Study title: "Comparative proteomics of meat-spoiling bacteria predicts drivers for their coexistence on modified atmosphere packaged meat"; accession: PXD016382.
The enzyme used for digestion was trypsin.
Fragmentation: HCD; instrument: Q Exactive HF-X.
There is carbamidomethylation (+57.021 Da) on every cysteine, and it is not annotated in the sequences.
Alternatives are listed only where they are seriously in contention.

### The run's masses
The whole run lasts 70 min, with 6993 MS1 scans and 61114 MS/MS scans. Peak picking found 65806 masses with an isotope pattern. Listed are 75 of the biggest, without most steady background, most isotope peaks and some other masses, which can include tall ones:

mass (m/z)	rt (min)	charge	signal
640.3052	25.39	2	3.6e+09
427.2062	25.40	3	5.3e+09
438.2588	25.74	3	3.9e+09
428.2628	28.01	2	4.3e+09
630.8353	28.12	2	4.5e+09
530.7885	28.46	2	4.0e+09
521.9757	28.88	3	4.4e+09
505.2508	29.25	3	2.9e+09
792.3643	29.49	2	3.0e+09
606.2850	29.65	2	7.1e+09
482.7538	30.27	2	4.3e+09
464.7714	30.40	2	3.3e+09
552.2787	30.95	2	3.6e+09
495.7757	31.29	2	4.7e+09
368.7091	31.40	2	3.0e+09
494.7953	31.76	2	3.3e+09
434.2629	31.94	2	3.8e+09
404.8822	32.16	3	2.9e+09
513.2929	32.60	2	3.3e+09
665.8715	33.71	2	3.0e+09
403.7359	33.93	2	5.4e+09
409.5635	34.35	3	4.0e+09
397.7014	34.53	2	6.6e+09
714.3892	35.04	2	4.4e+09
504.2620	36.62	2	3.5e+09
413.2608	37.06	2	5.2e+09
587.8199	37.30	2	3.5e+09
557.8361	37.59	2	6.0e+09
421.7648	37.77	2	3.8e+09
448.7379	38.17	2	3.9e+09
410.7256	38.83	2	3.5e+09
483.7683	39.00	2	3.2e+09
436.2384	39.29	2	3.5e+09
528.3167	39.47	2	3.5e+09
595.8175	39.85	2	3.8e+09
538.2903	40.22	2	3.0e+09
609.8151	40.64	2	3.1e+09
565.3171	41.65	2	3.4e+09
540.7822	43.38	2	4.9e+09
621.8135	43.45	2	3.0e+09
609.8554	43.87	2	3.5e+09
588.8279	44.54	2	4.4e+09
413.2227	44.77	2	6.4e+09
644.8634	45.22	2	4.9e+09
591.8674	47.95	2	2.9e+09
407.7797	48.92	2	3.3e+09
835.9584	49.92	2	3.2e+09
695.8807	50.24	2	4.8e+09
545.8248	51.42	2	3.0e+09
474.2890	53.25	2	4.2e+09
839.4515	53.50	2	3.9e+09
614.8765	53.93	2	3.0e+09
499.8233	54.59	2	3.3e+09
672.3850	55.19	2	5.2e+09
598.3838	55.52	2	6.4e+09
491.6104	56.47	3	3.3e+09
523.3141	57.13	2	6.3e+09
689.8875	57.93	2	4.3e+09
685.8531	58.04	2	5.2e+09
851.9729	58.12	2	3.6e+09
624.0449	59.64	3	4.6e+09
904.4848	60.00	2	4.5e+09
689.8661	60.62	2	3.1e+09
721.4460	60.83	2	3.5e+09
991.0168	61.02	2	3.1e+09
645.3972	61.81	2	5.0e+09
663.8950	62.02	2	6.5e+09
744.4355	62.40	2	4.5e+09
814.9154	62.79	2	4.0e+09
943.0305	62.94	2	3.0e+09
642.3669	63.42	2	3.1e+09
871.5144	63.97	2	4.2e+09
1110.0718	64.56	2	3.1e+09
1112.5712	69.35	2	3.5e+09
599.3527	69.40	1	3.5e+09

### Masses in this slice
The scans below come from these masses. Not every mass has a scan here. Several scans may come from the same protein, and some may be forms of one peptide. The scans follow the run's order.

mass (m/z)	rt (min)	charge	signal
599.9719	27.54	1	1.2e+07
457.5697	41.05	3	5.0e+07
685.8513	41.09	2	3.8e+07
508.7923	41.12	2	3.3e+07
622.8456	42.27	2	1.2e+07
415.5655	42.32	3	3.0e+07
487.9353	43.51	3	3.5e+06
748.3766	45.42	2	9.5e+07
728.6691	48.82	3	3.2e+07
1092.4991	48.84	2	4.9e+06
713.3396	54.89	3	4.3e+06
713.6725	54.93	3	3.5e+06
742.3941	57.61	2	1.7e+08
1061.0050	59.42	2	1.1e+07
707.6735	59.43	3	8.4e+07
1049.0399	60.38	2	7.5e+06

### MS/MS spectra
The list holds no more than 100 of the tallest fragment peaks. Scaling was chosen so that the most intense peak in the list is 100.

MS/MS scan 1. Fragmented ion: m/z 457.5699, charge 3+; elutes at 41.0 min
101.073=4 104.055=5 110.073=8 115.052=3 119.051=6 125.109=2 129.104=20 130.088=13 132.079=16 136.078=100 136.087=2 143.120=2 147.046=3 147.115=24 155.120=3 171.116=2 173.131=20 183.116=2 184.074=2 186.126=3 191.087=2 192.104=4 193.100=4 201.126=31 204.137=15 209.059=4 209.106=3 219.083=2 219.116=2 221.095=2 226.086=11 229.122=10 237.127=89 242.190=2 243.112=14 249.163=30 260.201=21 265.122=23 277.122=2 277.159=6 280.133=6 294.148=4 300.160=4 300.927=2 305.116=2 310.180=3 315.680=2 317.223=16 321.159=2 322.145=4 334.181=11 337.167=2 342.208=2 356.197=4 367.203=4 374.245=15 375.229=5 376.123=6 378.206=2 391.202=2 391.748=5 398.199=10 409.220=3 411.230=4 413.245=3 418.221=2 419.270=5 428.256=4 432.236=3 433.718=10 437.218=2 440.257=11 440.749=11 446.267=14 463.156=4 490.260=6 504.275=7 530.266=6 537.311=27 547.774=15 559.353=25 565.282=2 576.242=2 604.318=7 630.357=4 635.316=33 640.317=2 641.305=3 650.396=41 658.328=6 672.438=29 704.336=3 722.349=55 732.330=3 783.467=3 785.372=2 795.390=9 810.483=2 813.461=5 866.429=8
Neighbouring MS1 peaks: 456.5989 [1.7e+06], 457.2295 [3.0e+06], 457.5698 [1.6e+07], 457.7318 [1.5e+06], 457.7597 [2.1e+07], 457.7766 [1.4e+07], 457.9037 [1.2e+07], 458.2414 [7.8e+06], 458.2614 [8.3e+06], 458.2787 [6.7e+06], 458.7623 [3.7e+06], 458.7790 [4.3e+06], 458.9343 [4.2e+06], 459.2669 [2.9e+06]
Interpretation: YLDLAHQYGYK [0.99]
Protein: DUF871 domain-containing protein (CKN69_07580, A0A7Z8G538)
Fragment assignments:
mz,ion
136.078,imm Y
249.163,a2
147.115,y1
129.104,y1-H2O
547.774,y9(2+)
130.088,y1-NH3
398.199,y6(2+)
433.718,y7(2+)
795.390,y6
866.429,y7
110.073,imm H
604.318,y10(2+)
490.260,y8(2+)
277.159,b2
530.266,y4
658.328,y5
101.073,imm Q
367.203,y3
300.160,int DLA
641.305,y5-NH3
413.245,int LDLA
310.180,y2
437.218,int DLAH
342.208,int LDL
337.167,int AHQ
Probably co-isolated: NQLIEGLK, 2+, precursor 457.78. Ions: b2 243.112, y2 260.201, y3 317.223, b3 356.197, y4 446.267, y5 559.353, y6 672.438

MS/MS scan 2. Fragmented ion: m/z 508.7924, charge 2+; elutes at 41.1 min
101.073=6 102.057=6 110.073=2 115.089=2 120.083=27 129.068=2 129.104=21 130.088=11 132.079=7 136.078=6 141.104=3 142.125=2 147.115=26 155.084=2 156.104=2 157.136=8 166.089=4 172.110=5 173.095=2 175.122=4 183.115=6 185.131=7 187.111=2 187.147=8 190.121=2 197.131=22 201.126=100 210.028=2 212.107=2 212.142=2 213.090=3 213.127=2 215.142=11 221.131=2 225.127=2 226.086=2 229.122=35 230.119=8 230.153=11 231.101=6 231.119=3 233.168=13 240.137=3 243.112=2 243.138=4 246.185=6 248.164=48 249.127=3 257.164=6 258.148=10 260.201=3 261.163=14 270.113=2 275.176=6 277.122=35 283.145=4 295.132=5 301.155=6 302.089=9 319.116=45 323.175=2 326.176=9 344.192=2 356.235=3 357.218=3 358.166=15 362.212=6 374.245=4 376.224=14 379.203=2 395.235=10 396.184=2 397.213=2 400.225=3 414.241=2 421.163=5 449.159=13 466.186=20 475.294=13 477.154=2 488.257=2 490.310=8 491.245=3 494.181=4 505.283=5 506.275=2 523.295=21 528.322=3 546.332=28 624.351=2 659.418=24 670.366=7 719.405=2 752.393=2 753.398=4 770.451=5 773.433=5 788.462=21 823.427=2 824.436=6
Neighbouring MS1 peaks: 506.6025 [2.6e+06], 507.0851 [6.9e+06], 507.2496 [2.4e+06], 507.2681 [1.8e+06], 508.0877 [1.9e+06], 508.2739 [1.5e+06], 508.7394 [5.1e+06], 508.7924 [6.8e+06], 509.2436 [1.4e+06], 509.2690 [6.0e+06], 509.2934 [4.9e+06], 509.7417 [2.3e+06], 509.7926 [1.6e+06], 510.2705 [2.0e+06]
Interpretation: DLEIATQVK [0.99]
Protein: DUF871 domain-containing protein (CKN69_07580, A0A7Z8G538)
Fragment assignments:
mz,ion
201.126,a2
229.122,b2
546.332,y5
147.115,y1
659.418,y6
788.462,y7
129.104,y1-H2O
358.166,b3
475.294,y4
130.088,y1-NH3
102.057,imm E
246.185,y2
101.073,imm Q
301.155,int ATQ
770.451,y7-H2O
374.245,y3
283.145,int ATQ-H2O
528.322,y5-H2O
357.218,y3-NH3
400.225,int ATQV
356.235,y3-H2O
414.241,int IATQ

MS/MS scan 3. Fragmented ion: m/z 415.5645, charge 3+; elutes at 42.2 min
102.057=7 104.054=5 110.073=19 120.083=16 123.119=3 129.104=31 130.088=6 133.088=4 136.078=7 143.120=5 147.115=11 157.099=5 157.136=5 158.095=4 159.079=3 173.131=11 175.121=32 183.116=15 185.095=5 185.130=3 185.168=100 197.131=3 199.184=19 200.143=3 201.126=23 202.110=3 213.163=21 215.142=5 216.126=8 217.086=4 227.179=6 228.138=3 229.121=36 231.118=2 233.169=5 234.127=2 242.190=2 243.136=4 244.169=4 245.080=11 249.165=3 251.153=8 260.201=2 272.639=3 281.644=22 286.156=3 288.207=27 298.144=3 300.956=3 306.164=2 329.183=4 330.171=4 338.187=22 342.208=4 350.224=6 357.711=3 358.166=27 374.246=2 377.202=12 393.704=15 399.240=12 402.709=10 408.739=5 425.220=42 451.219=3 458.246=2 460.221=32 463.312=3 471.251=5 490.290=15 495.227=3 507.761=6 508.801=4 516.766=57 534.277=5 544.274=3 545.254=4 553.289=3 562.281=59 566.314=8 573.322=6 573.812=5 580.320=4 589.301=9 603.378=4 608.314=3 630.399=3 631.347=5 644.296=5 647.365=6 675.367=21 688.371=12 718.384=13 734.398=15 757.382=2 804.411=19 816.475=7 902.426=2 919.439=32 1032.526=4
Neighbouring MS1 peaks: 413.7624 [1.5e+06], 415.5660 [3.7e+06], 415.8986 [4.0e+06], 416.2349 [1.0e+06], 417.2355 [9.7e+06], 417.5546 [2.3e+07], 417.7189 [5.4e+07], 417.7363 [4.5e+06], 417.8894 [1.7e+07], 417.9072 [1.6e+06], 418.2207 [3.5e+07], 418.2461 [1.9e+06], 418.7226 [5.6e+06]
Interpretation: VILDELHSYR [0.99]
Protein: DUF871 domain-containing protein (CKN69_07580, A0A7Z8G538)
Fragment assignments:
mz,ion
185.168,a2
562.281,y4
516.766,y8(2+)
425.220,y3
229.121,int LD
919.439,y7
460.221,y7(2+)
175.121,y1
358.166,int LDE
201.126,int LD-CO
338.187,y2
281.644,y4(2+)
213.163,b2
675.367,y5
804.411,y6
110.073,imm H
199.184,int IL-CO
393.704,y6-H2O(2+)
245.080,int DE
402.709,y6(2+)
251.153,int LH
136.078,imm Y
102.057,imm E
507.761,y8-H2O(2+)
227.179,int IL
215.142,int EL-CO
471.251,int ILDE
1032.526,y8
158.095,y1-NH3
217.086,int DE-CO
545.254,y4-NH3
329.183,y5-H2O(2+)
243.136,int EL
342.208,int ILD
272.639,y4-H2O(2+)
451.219,y7-H2O(2+)
495.227,int DELH
544.274,y4-H2O

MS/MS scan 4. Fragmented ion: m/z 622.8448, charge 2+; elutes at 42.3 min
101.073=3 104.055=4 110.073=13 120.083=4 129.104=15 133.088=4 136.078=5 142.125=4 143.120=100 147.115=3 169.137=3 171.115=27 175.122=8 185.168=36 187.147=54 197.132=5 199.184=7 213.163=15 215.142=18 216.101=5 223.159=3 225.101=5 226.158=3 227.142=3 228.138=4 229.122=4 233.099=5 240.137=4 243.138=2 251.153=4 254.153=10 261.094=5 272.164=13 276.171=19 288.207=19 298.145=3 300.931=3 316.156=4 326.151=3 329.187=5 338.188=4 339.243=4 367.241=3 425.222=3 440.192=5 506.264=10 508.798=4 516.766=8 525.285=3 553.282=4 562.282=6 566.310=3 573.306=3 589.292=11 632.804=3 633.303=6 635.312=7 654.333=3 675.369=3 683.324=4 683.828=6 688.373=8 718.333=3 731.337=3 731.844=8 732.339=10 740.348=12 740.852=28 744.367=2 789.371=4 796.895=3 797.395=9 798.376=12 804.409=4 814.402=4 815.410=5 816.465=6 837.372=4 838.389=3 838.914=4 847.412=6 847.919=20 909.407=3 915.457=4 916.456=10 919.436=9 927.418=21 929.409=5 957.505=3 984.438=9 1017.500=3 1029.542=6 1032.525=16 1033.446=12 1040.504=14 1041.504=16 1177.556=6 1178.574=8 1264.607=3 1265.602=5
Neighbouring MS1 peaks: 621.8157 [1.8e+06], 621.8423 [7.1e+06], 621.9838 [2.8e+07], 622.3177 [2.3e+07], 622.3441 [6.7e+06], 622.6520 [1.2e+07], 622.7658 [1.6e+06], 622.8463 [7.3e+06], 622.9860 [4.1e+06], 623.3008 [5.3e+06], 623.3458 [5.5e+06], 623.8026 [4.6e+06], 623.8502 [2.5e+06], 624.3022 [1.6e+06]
The same neutral mass as scan 3, at another charge and at about the same time. Recurring here: scan 3's y2, y3, y4, y5, y6, y7, y8 and y8(2+).
Interpretation: VILDELHSYR [0.99]
Protein: DUF871 domain-containing protein (CKN69_07580, A0A7Z8G538)
Fragment assignments:
mz,ion
185.168,a2
1032.525,y8
213.163,b2
110.073,imm H
919.436,y7
175.122,y1
516.766,y8(2+)
562.282,y4
329.187,y5-H2O(2+)
136.078,imm Y
804.409,y6
338.188,y2
675.369,y5
573.306,y9(2+)
425.222,y3
Probably co-isolated: GITINTSHIEYETETR, 3+, precursor 621.98. Ions: b2 171.115, b3 272.164, y2 276.171, y4 506.264, y5 635.312, y6 798.376, y7 927.418, y8 1040.504, y10 1264.607

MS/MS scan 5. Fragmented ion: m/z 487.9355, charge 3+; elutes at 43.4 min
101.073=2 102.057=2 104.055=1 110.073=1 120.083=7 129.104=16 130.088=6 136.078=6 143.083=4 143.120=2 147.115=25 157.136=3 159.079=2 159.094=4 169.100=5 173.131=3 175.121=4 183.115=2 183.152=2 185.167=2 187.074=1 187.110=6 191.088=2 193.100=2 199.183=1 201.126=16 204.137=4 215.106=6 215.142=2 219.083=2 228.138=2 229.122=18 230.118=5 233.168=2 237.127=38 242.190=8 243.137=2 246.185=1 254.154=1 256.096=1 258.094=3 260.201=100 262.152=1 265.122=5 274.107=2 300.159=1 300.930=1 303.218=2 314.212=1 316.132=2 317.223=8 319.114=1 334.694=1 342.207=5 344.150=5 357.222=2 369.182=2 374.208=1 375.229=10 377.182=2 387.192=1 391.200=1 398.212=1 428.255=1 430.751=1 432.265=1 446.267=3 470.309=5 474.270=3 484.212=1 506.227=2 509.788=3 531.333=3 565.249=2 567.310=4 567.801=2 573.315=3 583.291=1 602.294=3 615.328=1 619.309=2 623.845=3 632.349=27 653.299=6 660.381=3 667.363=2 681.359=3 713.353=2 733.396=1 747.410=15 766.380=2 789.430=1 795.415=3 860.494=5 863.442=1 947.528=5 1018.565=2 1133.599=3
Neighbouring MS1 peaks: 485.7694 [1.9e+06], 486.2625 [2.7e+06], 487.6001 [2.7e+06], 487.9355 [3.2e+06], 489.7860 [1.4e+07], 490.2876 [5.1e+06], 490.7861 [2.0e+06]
Interpretation: VDLDASISEVERK at M+1 [0.99]
Protein: DUF871 domain-containing protein (CKN69_07580, A0A7Z8G538)
Fragment assignments:
mz,ion
147.115,y1
129.104,y1-H2O
747.410,y6
187.110,a2
130.088,y1-NH3
215.106,b2
947.528,y8
860.494,y7
509.788,y9(2+)
474.270,y8(2+)
623.845,y11(2+)
531.333,y4
660.381,y5
1133.599,y10
681.359,y12(2+)
303.218,y2
1018.565,y9
102.057,imm E
615.328,y11-NH3(2+)
374.208,y6(2+)
430.751,y7(2+)
432.265,y3

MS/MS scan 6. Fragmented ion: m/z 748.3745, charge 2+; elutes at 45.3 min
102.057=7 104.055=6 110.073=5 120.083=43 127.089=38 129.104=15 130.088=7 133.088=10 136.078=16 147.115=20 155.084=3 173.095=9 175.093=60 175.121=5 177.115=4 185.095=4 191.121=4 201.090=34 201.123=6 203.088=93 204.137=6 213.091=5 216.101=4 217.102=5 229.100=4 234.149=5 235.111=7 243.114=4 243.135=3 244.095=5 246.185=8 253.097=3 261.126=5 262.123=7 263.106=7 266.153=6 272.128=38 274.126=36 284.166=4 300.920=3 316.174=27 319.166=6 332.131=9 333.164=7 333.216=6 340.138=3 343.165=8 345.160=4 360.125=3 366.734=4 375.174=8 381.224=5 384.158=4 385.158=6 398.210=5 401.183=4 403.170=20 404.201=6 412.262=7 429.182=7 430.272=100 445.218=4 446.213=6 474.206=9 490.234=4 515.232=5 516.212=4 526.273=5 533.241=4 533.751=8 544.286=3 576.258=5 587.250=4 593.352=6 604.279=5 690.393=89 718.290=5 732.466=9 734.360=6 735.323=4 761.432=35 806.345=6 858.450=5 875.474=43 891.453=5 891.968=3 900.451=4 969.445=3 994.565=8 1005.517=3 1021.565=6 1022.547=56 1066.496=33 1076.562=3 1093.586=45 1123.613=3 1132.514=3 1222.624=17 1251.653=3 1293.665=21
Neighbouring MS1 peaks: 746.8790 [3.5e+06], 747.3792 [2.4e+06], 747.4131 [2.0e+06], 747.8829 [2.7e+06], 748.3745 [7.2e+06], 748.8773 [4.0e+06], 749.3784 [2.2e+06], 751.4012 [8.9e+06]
Interpretation: AMAEAFNAPYPSVK [0.99]
Protein: DUF871 domain-containing protein (CKN69_07580, A0A7Z8G538)
Fragment assignments:
mz,ion
430.272,y4
203.088,b2
690.393,y6
175.093,a2
1022.547,y9
1093.586,y10
875.474,y8
120.083,imm F
272.128,int AEA
274.126,b3
761.432,y7
201.090,int AE
1293.665,y12
403.170,b4
147.115,y1
1222.624,y11
136.078,imm Y
129.104,y1-H2O
332.131,int MAE
474.206,b5
173.095,int AE-CO
375.174,a4
246.185,y2
262.123,int FN
412.262,y4-H2O
130.088,y1-NH3
102.057,imm E
446.213,a5
104.055,imm M
333.216,y3
385.158,b4-H2O
266.153,int PSV-H2O
404.201,int AFNA
858.450,y8-NH3
261.126,int PY
718.290,b7-NH3
284.166,int PSV
185.095,int PS
735.323,b7
1005.517,y9-NH3
544.286,int PYPSV
1076.562,y10-NH3

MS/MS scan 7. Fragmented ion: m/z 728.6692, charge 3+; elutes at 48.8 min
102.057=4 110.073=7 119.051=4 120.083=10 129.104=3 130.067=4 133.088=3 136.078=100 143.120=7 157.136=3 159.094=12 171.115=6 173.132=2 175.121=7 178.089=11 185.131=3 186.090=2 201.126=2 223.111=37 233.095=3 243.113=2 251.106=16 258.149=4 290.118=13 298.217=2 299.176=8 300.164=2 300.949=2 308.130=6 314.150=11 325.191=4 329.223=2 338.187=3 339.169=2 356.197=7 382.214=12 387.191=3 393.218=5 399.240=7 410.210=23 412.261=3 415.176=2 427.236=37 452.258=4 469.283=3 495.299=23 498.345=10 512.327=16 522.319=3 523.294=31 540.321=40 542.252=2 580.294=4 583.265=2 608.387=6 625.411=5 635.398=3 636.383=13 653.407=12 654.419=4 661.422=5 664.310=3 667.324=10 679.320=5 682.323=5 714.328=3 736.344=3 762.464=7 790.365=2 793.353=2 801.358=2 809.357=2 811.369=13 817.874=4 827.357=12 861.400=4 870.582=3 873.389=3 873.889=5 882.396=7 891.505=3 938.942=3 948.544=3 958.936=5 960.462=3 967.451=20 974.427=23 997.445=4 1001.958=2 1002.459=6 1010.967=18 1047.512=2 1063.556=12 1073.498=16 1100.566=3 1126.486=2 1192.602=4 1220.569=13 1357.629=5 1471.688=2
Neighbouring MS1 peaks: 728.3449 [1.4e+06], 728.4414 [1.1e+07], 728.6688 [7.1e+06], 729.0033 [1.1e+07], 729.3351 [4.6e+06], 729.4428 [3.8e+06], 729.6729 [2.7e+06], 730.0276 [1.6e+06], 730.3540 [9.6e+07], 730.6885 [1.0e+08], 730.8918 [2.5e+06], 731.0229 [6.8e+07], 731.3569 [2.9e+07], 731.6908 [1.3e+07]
Interpretation: YSGLEYNHFVFCSNQYR [0.99]
Protein: DUF871 domain-containing protein (CKN69_07580, A0A7Z8G538)
Fragment assignments:
mz,ion
136.078,imm Y
223.111,a2
974.427,y7
967.451,y15(2+)
1010.967,y16(2+)
1073.498,y8
251.106,b2
290.118,b3-H2O
1220.569,y9
667.324,y5
120.083,imm F
175.121,y1
143.120,int GL-CO
882.396,y13(2+)
110.073,imm H
308.130,b3
1002.459,y16-NH3(2+)
171.115,int GL
958.936,y15-NH3(2+)
679.320,b11(2+)
873.889,y13-NH3(2+)
1357.629,b11
817.874,y12(2+)
258.149,int SGL
580.294,y4
102.057,imm E
873.389,y13-H2O(2+)
233.095,b2-H2O
938.942,y14(2+)
338.187,y2
736.344,y11(2+)
387.191,int SGLE
1001.958,y16-H2O(2+)
415.176,int YNH
243.113,int NQ
809.357,b7-H2O

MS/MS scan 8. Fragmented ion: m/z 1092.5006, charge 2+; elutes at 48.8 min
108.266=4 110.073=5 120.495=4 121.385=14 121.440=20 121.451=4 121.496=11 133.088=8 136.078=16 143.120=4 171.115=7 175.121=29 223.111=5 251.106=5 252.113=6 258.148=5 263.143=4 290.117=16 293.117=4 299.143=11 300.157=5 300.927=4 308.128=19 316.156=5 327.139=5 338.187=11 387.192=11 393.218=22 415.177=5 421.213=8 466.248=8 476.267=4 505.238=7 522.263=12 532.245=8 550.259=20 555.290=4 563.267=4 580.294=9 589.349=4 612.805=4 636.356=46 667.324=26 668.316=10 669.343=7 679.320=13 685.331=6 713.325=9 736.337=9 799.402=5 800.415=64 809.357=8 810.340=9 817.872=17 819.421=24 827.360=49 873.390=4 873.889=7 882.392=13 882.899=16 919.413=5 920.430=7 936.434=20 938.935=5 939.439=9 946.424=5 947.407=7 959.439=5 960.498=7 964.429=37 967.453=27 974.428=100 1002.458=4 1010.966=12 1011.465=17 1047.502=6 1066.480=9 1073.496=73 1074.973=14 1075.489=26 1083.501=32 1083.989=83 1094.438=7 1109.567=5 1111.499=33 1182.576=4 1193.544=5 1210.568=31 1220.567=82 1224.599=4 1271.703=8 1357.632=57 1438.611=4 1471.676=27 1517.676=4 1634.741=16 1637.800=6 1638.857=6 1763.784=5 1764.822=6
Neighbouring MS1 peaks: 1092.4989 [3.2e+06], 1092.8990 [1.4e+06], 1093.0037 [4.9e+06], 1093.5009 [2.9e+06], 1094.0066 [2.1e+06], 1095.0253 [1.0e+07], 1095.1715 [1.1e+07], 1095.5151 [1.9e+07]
Same neutral mass as scan 7, at another charge and at about the same time. Shared peaks include that scan's y8, y9, y11(2+), y12(2+), y13(2+), y14(2+), y15(2+) and y16(2+).
Interpretation: YSGLEYNHFVFCSNQYR [0.99]
Protein: DUF871 domain-containing protein (CKN69_07580, A0A7Z8G538)
Fragment assignments:
mz,ion
974.428,y7
1083.989,parent-NH3(2+)
1220.567,y9
1073.496,y8
1357.632,b11
964.429,b8
1111.499,b9
1083.501,parent-H2O(2+)
1210.568,b10
175.121,y1
1471.676,y11
967.453,y15(2+)
667.324,y5
393.218,a4
936.434,a8
550.259,b5
308.128,b3
817.872,y12(2+)
1011.465,y16(2+) isotope
1634.741,y12
290.117,b3-H2O
882.899,y13(2+) isotope
136.078,imm Y
679.320,b11(2+)
882.392,y13(2+)
1010.966,y16(2+)
522.263,a5
387.192,int SGLE
338.187,y2
736.337,y11(2+)
580.294,y4
939.439,y14(2+) isotope
810.340,b7-NH3
713.325,b6
809.357,b7-H2O
421.213,b4
532.245,b5-H2O
466.248,y3
873.889,y13-NH3(2+)
171.115,int GL
947.407,b8-NH3
685.331,a6
252.113,int NH
110.073,imm H
251.106,b2
415.177,int YNH
300.157,int GLE
946.424,b8-H2O
1763.784,y13
258.148,int SGL
1193.544,b10-NH3
938.935,y14(2+)
223.111,a2
143.120,int GL-CO
873.390,y13-H2O(2+)
1517.676,b12
1002.458,y16-NH3(2+)
1182.576,a10
293.117,int EY
563.267,y4-NH3

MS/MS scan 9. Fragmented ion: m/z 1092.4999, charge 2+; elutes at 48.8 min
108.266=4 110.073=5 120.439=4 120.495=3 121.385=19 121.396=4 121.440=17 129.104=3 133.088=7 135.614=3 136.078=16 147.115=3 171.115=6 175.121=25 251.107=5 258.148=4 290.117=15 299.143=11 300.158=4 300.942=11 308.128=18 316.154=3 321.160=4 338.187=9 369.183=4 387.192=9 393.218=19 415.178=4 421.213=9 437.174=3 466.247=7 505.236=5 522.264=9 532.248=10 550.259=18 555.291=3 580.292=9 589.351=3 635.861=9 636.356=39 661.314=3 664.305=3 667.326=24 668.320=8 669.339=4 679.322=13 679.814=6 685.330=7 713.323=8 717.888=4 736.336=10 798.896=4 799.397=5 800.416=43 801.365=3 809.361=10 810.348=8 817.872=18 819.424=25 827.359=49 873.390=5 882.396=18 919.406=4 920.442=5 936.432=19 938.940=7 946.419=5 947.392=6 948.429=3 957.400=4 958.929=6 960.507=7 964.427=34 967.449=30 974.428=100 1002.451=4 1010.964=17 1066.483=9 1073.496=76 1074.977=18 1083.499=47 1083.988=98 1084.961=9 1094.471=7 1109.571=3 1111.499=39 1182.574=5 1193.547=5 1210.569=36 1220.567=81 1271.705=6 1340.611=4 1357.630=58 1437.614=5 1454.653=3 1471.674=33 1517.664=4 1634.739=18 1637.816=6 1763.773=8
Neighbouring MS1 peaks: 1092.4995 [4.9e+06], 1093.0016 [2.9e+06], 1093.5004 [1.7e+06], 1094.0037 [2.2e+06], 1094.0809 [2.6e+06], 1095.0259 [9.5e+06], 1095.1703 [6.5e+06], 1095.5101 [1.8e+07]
Same neutral mass as scan 7, in a different charge state and at about the same time. Shared peaks include that scan's y8, y9, y11(2+), y12(2+), y13(2+), y14(2+), y15(2+) and y16(2+).
Interpretation: YSGLEYNHFVFCSNQYR [0.99]
Protein: DUF871 domain-containing protein (CKN69_07580, A0A7Z8G538)
Fragment assignments:
mz,ion
974.428,y7
1083.988,parent-NH3(2+)
1220.567,y9
1073.496,y8
1357.630,b11
1083.499,parent-H2O(2+)
1111.499,b9
1210.569,b10
964.427,b8
1471.674,y11
967.449,y15(2+)
175.121,y1
667.326,y5
393.218,a4
936.432,a8
882.396,y13(2+)
1634.739,y12
550.259,b5
817.872,y12(2+)
308.128,b3
1010.964,y16(2+)
136.078,imm Y
290.117,b3-H2O
679.322,b11(2+)
809.361,b7-H2O
736.336,y11(2+)
532.248,b5-H2O
387.192,int SGLE
338.187,y2
421.213,b4
580.292,y4
522.264,a5
810.348,b7-NH3
713.323,b6
1763.773,y13
938.940,y14(2+)
466.247,y3
1094.471,b9-NH3
685.330,a6
958.929,y15-NH3(2+)
171.115,int GL
946.419,b8-H2O
251.107,b2
873.390,y13-H2O(2+)
1182.574,a10
110.073,imm H
1193.547,b10-NH3
300.158,int GLE
1002.451,y16-NH3(2+)
415.178,int YNH
1517.664,b12
1340.611,b11-NH3
258.148,int SGL
957.400,y7-NH3
321.160,y2-NH3
1454.653,y11-NH3

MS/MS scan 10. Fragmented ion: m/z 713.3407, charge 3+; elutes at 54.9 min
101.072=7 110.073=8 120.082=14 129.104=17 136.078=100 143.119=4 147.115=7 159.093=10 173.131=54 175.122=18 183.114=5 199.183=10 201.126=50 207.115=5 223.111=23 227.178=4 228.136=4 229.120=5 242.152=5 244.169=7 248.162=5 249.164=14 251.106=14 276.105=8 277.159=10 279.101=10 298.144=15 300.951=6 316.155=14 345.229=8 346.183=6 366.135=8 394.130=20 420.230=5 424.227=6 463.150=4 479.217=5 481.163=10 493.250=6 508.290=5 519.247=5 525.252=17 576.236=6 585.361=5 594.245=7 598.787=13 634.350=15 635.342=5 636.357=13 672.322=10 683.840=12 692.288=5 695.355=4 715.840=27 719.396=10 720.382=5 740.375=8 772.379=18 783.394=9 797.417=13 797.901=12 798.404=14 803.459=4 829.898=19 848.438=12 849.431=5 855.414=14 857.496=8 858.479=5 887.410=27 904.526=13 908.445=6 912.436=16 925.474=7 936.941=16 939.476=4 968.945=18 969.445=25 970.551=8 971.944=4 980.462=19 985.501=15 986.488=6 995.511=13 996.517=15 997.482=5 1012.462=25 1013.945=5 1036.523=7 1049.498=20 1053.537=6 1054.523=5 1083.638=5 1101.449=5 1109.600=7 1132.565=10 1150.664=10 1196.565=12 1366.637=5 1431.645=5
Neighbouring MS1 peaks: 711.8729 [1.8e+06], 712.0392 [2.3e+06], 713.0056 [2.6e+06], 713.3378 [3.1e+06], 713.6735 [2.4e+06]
Interpretation: ISYDDLSFFHEM[Oxidation]GAYGIR at M+1 [0.99]
Protein: DUF871 domain-containing protein (CKN69_07580, A0A7Z8G538)
Fragment assignments:
mz,ion
136.078,imm Y
173.131,a2
201.126,b2
715.840,y12(2+)
887.410,y15(2+)
1012.462,y17(2+)
969.445,y16(2+) isotope
223.111,int SY-CO
394.130,int YDD
1049.498,y9
980.462,y17-CH4SO(2+)
829.898,y14(2+)
772.379,y13(2+)
175.122,y1
968.945,y16(2+)
525.252,y9(2+)
936.941,y16-CH4SO(2+)
912.436,y8
298.144,int DLS-H2O
985.501,y9-CH4SO
798.404,y14-CH4SO(2+) isotope
855.414,y15-CH4SO(2+)
120.082,imm F
316.155,int DLS
251.106,int SY
636.357,y6
598.787,y10(2+)
848.438,y8-CH4SO
1196.565,y10
683.840,y12-CH4SO(2+)
797.901,y14-CH4SO(2+)
279.101,int YD
672.322,y11(2+)
719.396,y7-CH4SO
481.163,int SYDD
1132.565,y10-CH4SO
783.394,y7
110.073,imm H
345.229,y3
366.135,int SYD
276.105,int M[Oxidation]GA
594.245,b5
346.183,b3-H2O
576.236,b5-H2O
493.250,y9-CH4SO(2+)
508.290,y4
229.120,int DL
183.114,b2-H2O
479.217,b4

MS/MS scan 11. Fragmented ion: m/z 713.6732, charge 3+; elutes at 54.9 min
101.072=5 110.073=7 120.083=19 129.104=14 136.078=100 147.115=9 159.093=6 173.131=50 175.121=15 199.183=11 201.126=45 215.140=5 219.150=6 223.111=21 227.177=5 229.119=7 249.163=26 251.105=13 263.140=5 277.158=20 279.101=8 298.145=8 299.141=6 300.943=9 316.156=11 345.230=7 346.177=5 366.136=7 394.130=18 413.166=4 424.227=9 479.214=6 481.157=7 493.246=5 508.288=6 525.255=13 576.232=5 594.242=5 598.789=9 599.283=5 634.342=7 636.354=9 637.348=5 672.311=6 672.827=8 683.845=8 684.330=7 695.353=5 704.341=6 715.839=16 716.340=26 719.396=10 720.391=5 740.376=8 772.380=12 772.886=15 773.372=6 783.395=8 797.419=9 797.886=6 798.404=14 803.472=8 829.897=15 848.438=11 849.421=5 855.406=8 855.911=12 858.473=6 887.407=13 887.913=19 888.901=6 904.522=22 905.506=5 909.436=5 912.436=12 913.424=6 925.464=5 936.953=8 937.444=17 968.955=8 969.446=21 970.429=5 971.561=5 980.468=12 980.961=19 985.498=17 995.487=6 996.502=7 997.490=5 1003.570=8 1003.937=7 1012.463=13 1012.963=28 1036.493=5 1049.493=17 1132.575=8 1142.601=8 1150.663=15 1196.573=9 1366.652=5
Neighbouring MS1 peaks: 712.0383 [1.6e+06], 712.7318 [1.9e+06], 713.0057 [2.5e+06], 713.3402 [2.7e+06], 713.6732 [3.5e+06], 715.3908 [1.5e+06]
Interpretation: ISYDDLSFFHEM[Oxidation]GAYGIR at M+2 [0.99]
Protein: DUF871 domain-containing protein (CKN69_07580, A0A7Z8G538)
Fragment assignments:
mz,ion
136.078,imm Y
173.131,a2
201.126,b2
1012.963,y17(2+) isotope
716.340,y12(2+) isotope
887.913,y15(2+) isotope
120.083,imm F
394.130,int YDD
1049.493,y9
985.498,y9-CH4SO
715.839,y12(2+)
829.897,y14(2+)
175.121,y1
772.886,y13(2+) isotope
1012.463,y17(2+)
887.407,y15(2+)
525.255,y9(2+)
912.436,y8
855.911,y15-CH4SO(2+) isotope
772.380,y13(2+)
316.156,int DLS
848.438,y8-CH4SO
719.396,y7-CH4SO
636.354,y6
1196.573,y10
598.789,y10(2+)
968.955,y16(2+)
298.145,int DLS-H2O
855.406,y15-CH4SO(2+)
1132.575,y10-CH4SO
783.395,y7
110.073,imm H
366.136,int SYD
345.230,y3
1003.937,y17-NH3(2+)
479.214,b4
508.288,y4
672.311,y11(2+)
346.177,b3-H2O
576.232,b5-H2O
594.242,b5

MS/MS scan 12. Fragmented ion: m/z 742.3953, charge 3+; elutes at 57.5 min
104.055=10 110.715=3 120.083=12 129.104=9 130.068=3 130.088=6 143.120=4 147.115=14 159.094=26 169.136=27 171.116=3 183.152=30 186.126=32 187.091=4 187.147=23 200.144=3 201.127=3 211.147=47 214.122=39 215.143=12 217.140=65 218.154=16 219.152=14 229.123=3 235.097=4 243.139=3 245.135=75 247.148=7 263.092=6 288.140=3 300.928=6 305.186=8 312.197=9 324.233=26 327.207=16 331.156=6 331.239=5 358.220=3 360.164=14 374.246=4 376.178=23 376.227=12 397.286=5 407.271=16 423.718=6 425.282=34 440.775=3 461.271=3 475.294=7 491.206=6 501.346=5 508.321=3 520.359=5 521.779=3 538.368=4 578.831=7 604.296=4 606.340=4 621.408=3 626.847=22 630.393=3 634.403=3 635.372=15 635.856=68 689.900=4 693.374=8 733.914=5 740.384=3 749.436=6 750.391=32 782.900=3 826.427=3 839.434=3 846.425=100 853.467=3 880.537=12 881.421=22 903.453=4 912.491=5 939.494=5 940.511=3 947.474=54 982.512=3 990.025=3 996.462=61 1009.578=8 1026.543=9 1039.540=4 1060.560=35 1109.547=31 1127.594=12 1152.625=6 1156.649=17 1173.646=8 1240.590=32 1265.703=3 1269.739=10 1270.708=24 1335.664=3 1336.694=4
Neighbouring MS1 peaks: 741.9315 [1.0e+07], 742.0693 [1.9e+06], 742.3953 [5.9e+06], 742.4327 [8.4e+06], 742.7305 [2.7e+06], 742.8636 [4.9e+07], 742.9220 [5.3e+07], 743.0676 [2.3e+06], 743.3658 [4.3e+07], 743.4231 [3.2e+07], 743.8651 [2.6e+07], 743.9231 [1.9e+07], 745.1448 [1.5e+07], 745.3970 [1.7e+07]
Interpretation: no peptide assigned

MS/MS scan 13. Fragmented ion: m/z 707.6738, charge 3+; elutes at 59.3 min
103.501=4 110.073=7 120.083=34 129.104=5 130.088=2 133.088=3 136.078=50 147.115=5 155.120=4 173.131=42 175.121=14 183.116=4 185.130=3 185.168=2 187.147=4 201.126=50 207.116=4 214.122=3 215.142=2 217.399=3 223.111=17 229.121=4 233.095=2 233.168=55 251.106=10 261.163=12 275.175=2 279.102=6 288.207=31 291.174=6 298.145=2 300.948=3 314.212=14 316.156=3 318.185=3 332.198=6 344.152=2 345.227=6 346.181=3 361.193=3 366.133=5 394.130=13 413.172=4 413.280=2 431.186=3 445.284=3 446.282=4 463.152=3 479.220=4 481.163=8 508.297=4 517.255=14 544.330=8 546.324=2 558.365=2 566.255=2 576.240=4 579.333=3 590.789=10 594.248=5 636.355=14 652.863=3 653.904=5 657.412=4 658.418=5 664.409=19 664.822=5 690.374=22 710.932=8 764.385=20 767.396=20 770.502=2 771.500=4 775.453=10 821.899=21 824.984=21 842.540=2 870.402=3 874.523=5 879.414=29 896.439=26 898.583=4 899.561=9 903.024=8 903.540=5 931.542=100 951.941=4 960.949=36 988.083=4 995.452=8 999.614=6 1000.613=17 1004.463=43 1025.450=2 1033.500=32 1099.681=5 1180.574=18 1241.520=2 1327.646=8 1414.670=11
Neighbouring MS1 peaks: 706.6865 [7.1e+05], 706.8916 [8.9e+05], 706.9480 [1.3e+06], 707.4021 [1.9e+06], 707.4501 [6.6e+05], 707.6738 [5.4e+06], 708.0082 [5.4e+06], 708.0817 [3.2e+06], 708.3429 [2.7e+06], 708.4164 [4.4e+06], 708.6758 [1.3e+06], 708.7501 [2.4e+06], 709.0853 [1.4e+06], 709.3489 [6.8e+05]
Interpretation: ISYDDLSFFHEMGAYGIR [0.99]
Protein: DUF871 domain-containing protein (CKN69_07580, A0A7Z8G538)
Fragment assignments:
mz,ion
201.126,b2
136.078,imm Y
1004.463,y17(2+)
173.131,a2
960.949,y16(2+)
120.083,imm F
1033.500,y9
288.207,y2
879.414,y15(2+)
896.439,y8
821.899,y14(2+)
764.385,y13(2+)
767.396,y7
1180.574,y10
223.111,int SY-CO
636.355,y6
175.121,y1
517.255,y9(2+)
394.130,int YDD
1414.670,y12
251.106,int SY
590.789,y10(2+)
1327.646,y11
481.163,int SYDD
995.452,y17-H2O(2+)
110.073,imm H
345.227,y3
279.102,int YD
594.248,b5
366.133,int SYD
508.297,y4
951.941,y16-H2O(2+)
479.220,b4
229.121,int DL
576.240,b5-H2O
183.116,b2-H2O
870.402,y15-H2O(2+)
346.181,b3-H2O
579.333,y5
316.156,int DLS
431.186,int DDLS
566.255,a5
298.145,int DLS-H2O
344.152,int DDL
233.095,int SY-H2O
Probably co-isolated: FIGGVVENPDRPLVAILGGAK, 3+, precursor 708.08. Ions: y1 147.115, b2 261.163, y3 275.175, b3 318.185, y4 332.198, y5 445.284, y6 558.365

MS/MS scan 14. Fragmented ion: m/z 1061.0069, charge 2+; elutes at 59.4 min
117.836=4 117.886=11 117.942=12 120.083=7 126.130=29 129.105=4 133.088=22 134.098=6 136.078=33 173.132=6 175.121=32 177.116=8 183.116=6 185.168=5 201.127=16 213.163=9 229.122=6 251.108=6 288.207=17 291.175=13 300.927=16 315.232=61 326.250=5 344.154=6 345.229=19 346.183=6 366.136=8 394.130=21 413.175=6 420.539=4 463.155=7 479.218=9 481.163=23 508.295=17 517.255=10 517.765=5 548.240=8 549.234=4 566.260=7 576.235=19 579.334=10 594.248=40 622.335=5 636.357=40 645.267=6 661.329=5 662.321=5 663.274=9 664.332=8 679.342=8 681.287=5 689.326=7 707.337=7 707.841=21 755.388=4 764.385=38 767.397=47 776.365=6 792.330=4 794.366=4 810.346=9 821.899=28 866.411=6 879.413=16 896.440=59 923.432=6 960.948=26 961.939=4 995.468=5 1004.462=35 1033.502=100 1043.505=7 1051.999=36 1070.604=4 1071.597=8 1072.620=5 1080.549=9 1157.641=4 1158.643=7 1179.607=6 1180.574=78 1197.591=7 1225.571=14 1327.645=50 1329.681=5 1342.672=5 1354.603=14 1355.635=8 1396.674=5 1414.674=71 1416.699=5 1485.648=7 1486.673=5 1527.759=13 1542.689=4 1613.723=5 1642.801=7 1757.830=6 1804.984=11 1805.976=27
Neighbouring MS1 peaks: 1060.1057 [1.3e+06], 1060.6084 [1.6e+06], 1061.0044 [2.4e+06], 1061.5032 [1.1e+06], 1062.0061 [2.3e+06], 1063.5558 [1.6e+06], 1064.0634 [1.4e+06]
The same neutral mass as scan 13, at another charge and at about the same time. Shared peaks include that scan's y10, y11, y12, y13(2+), y14(2+), y15(2+), y16(2+) and y17(2+).
Interpretation: ISYDDLSFFHEMGAYGIR [0.99]
Protein: DUF871 domain-containing protein (CKN69_07580, A0A7Z8G538)
Fragment assignments:
mz,ion
1033.502,y9
1180.574,y10
1414.674,y12
896.440,y8
1327.645,y11
767.397,y7
594.248,b5
636.357,y6
764.385,y13(2+)
1051.999,parent-H2O(2+)
1004.462,y17(2+)
136.078,imm Y
175.121,y1
821.899,y14(2+)
960.948,y16(2+)
481.163,int SYDD
394.130,int YDD
707.841,y12(2+)
345.229,y3
576.235,b5-H2O
288.207,y2
508.295,y4
879.413,y15(2+)
201.127,b2
1354.603,b11
1225.571,b10
1527.759,y13
517.255,y9(2+)
579.334,y5
479.218,b4
664.332,y11(2+)
366.136,int SYD
679.342,a6
120.083,imm F
707.337,b6
1642.801,y14
1485.648,b12
689.326,b6-H2O
1757.830,y15
251.108,int SY
229.122,int DL
923.432,b8-H2O
173.132,a2
183.116,b2-H2O
346.183,b3-H2O
1613.723,b14
1396.674,y12-H2O
794.366,b7
1542.689,b13

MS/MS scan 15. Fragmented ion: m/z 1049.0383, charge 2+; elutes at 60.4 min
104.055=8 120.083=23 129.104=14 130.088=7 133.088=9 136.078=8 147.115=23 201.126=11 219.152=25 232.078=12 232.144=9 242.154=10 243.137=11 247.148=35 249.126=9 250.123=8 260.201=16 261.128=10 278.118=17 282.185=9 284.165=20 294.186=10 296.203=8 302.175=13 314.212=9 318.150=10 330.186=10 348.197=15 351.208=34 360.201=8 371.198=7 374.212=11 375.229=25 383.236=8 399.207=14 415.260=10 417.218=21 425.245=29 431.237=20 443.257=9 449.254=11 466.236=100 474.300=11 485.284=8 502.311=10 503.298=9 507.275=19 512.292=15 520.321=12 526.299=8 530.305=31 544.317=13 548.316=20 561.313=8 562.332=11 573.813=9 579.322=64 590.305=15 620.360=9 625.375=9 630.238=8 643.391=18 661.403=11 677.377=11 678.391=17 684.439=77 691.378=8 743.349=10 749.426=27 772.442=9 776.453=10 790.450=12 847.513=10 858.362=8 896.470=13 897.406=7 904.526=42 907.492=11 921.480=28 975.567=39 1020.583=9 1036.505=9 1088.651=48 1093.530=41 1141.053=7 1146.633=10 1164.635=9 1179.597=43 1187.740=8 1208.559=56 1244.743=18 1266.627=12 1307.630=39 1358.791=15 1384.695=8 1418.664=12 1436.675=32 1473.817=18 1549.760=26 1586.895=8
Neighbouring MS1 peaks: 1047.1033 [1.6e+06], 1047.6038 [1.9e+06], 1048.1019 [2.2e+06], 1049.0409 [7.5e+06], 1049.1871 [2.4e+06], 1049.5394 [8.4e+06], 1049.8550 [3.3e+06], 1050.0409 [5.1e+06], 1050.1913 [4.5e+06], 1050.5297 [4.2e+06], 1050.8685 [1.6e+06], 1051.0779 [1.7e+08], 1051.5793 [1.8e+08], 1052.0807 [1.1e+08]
Interpretation: VFTSLLEVDGDGDAVLN[Deamidated]GFK [0.99]
Protein: DUF871 domain-containing protein (CKN69_07580, A0A7Z8G538)
Fragment assignments:
mz,ion
466.236,y4
579.322,y5
1208.559,y12
1093.530,y11
1307.630,y13
247.148,b2
351.208,y3
1436.675,y14
530.305,b5-H2O
921.480,y9
749.426,y7
1549.760,y15
219.152,a2
120.083,imm F
147.115,y1
417.218,b4-H2O
284.165,int TSL-H2O
548.316,b5
643.391,b6-H2O
678.391,y6
348.197,b3
129.104,y1-H2O
302.175,int TSL
790.450,b7
1418.664,y14-H2O
520.321,a5
661.403,b6
243.137,int LE
201.126,int SL
330.186,b3-H2O
415.260,int TSLL
294.186,y2
249.126,int FT
772.442,b7-H2O
314.212,int SLL
443.257,int SLLE
1036.505,y10
296.203,int SLL-H2O
130.088,y1-NH3

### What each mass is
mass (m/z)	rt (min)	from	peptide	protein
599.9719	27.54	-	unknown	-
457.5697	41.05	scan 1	YLDLAHQYGYK	DUF871 domain-containing protein (A0A7Z8G538)
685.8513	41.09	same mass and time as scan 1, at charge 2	YLDLAHQYGYK	DUF871 domain-containing protein (A0A7Z8G538)
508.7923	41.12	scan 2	DLEIATQVK	DUF871 domain-containing protein (A0A7Z8G538)
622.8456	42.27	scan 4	VILDELHSYR	DUF871 domain-containing protein (A0A7Z8G538)
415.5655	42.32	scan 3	VILDELHSYR	DUF871 domain-containing protein (A0A7Z8G538)
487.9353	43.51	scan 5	VDLDASISEVERK at M+1	DUF871 domain-containing protein (A0A7Z8G538)
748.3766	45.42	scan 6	AMAEAFNAPYPSVK	DUF871 domain-containing protein (A0A7Z8G538)
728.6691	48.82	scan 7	YSGLEYNHFVFCSNQYR	DUF871 domain-containing protein (A0A7Z8G538)
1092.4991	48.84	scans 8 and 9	YSGLEYNHFVFCSNQYR	DUF871 domain-containing protein (A0A7Z8G538)
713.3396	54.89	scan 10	ISYDDLSFFHEM[Oxidation]GAYGIR at M+1	DUF871 domain-containing protein (A0A7Z8G538)
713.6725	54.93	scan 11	ISYDDLSFFHEM[Oxidation]GAYGIR at M+2	DUF871 domain-containing protein (A0A7Z8G538)
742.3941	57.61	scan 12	unknown	-
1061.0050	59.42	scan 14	ISYDDLSFFHEMGAYGIR	DUF871 domain-containing protein (A0A7Z8G538)
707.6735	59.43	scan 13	ISYDDLSFFHEMGAYGIR	DUF871 domain-containing protein (A0A7Z8G538)
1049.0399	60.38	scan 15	VFTSLLEVDGDGDAVLN[Deamidated]GFK	DUF871 domain-containing protein (A0A7Z8G538)

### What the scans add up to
- Scans 1, 2, 3, 4, 5, 6, 7, 8, 9, 10, 11, 13, 14 and 15: 8 peptides of DUF871 domain-containing protein (CKN69_07580, A0A7Z8G538). These scans cover residues 21-31, 33-52, 79-96, 153-169, 203-211 and 236-272 of its 363 residues.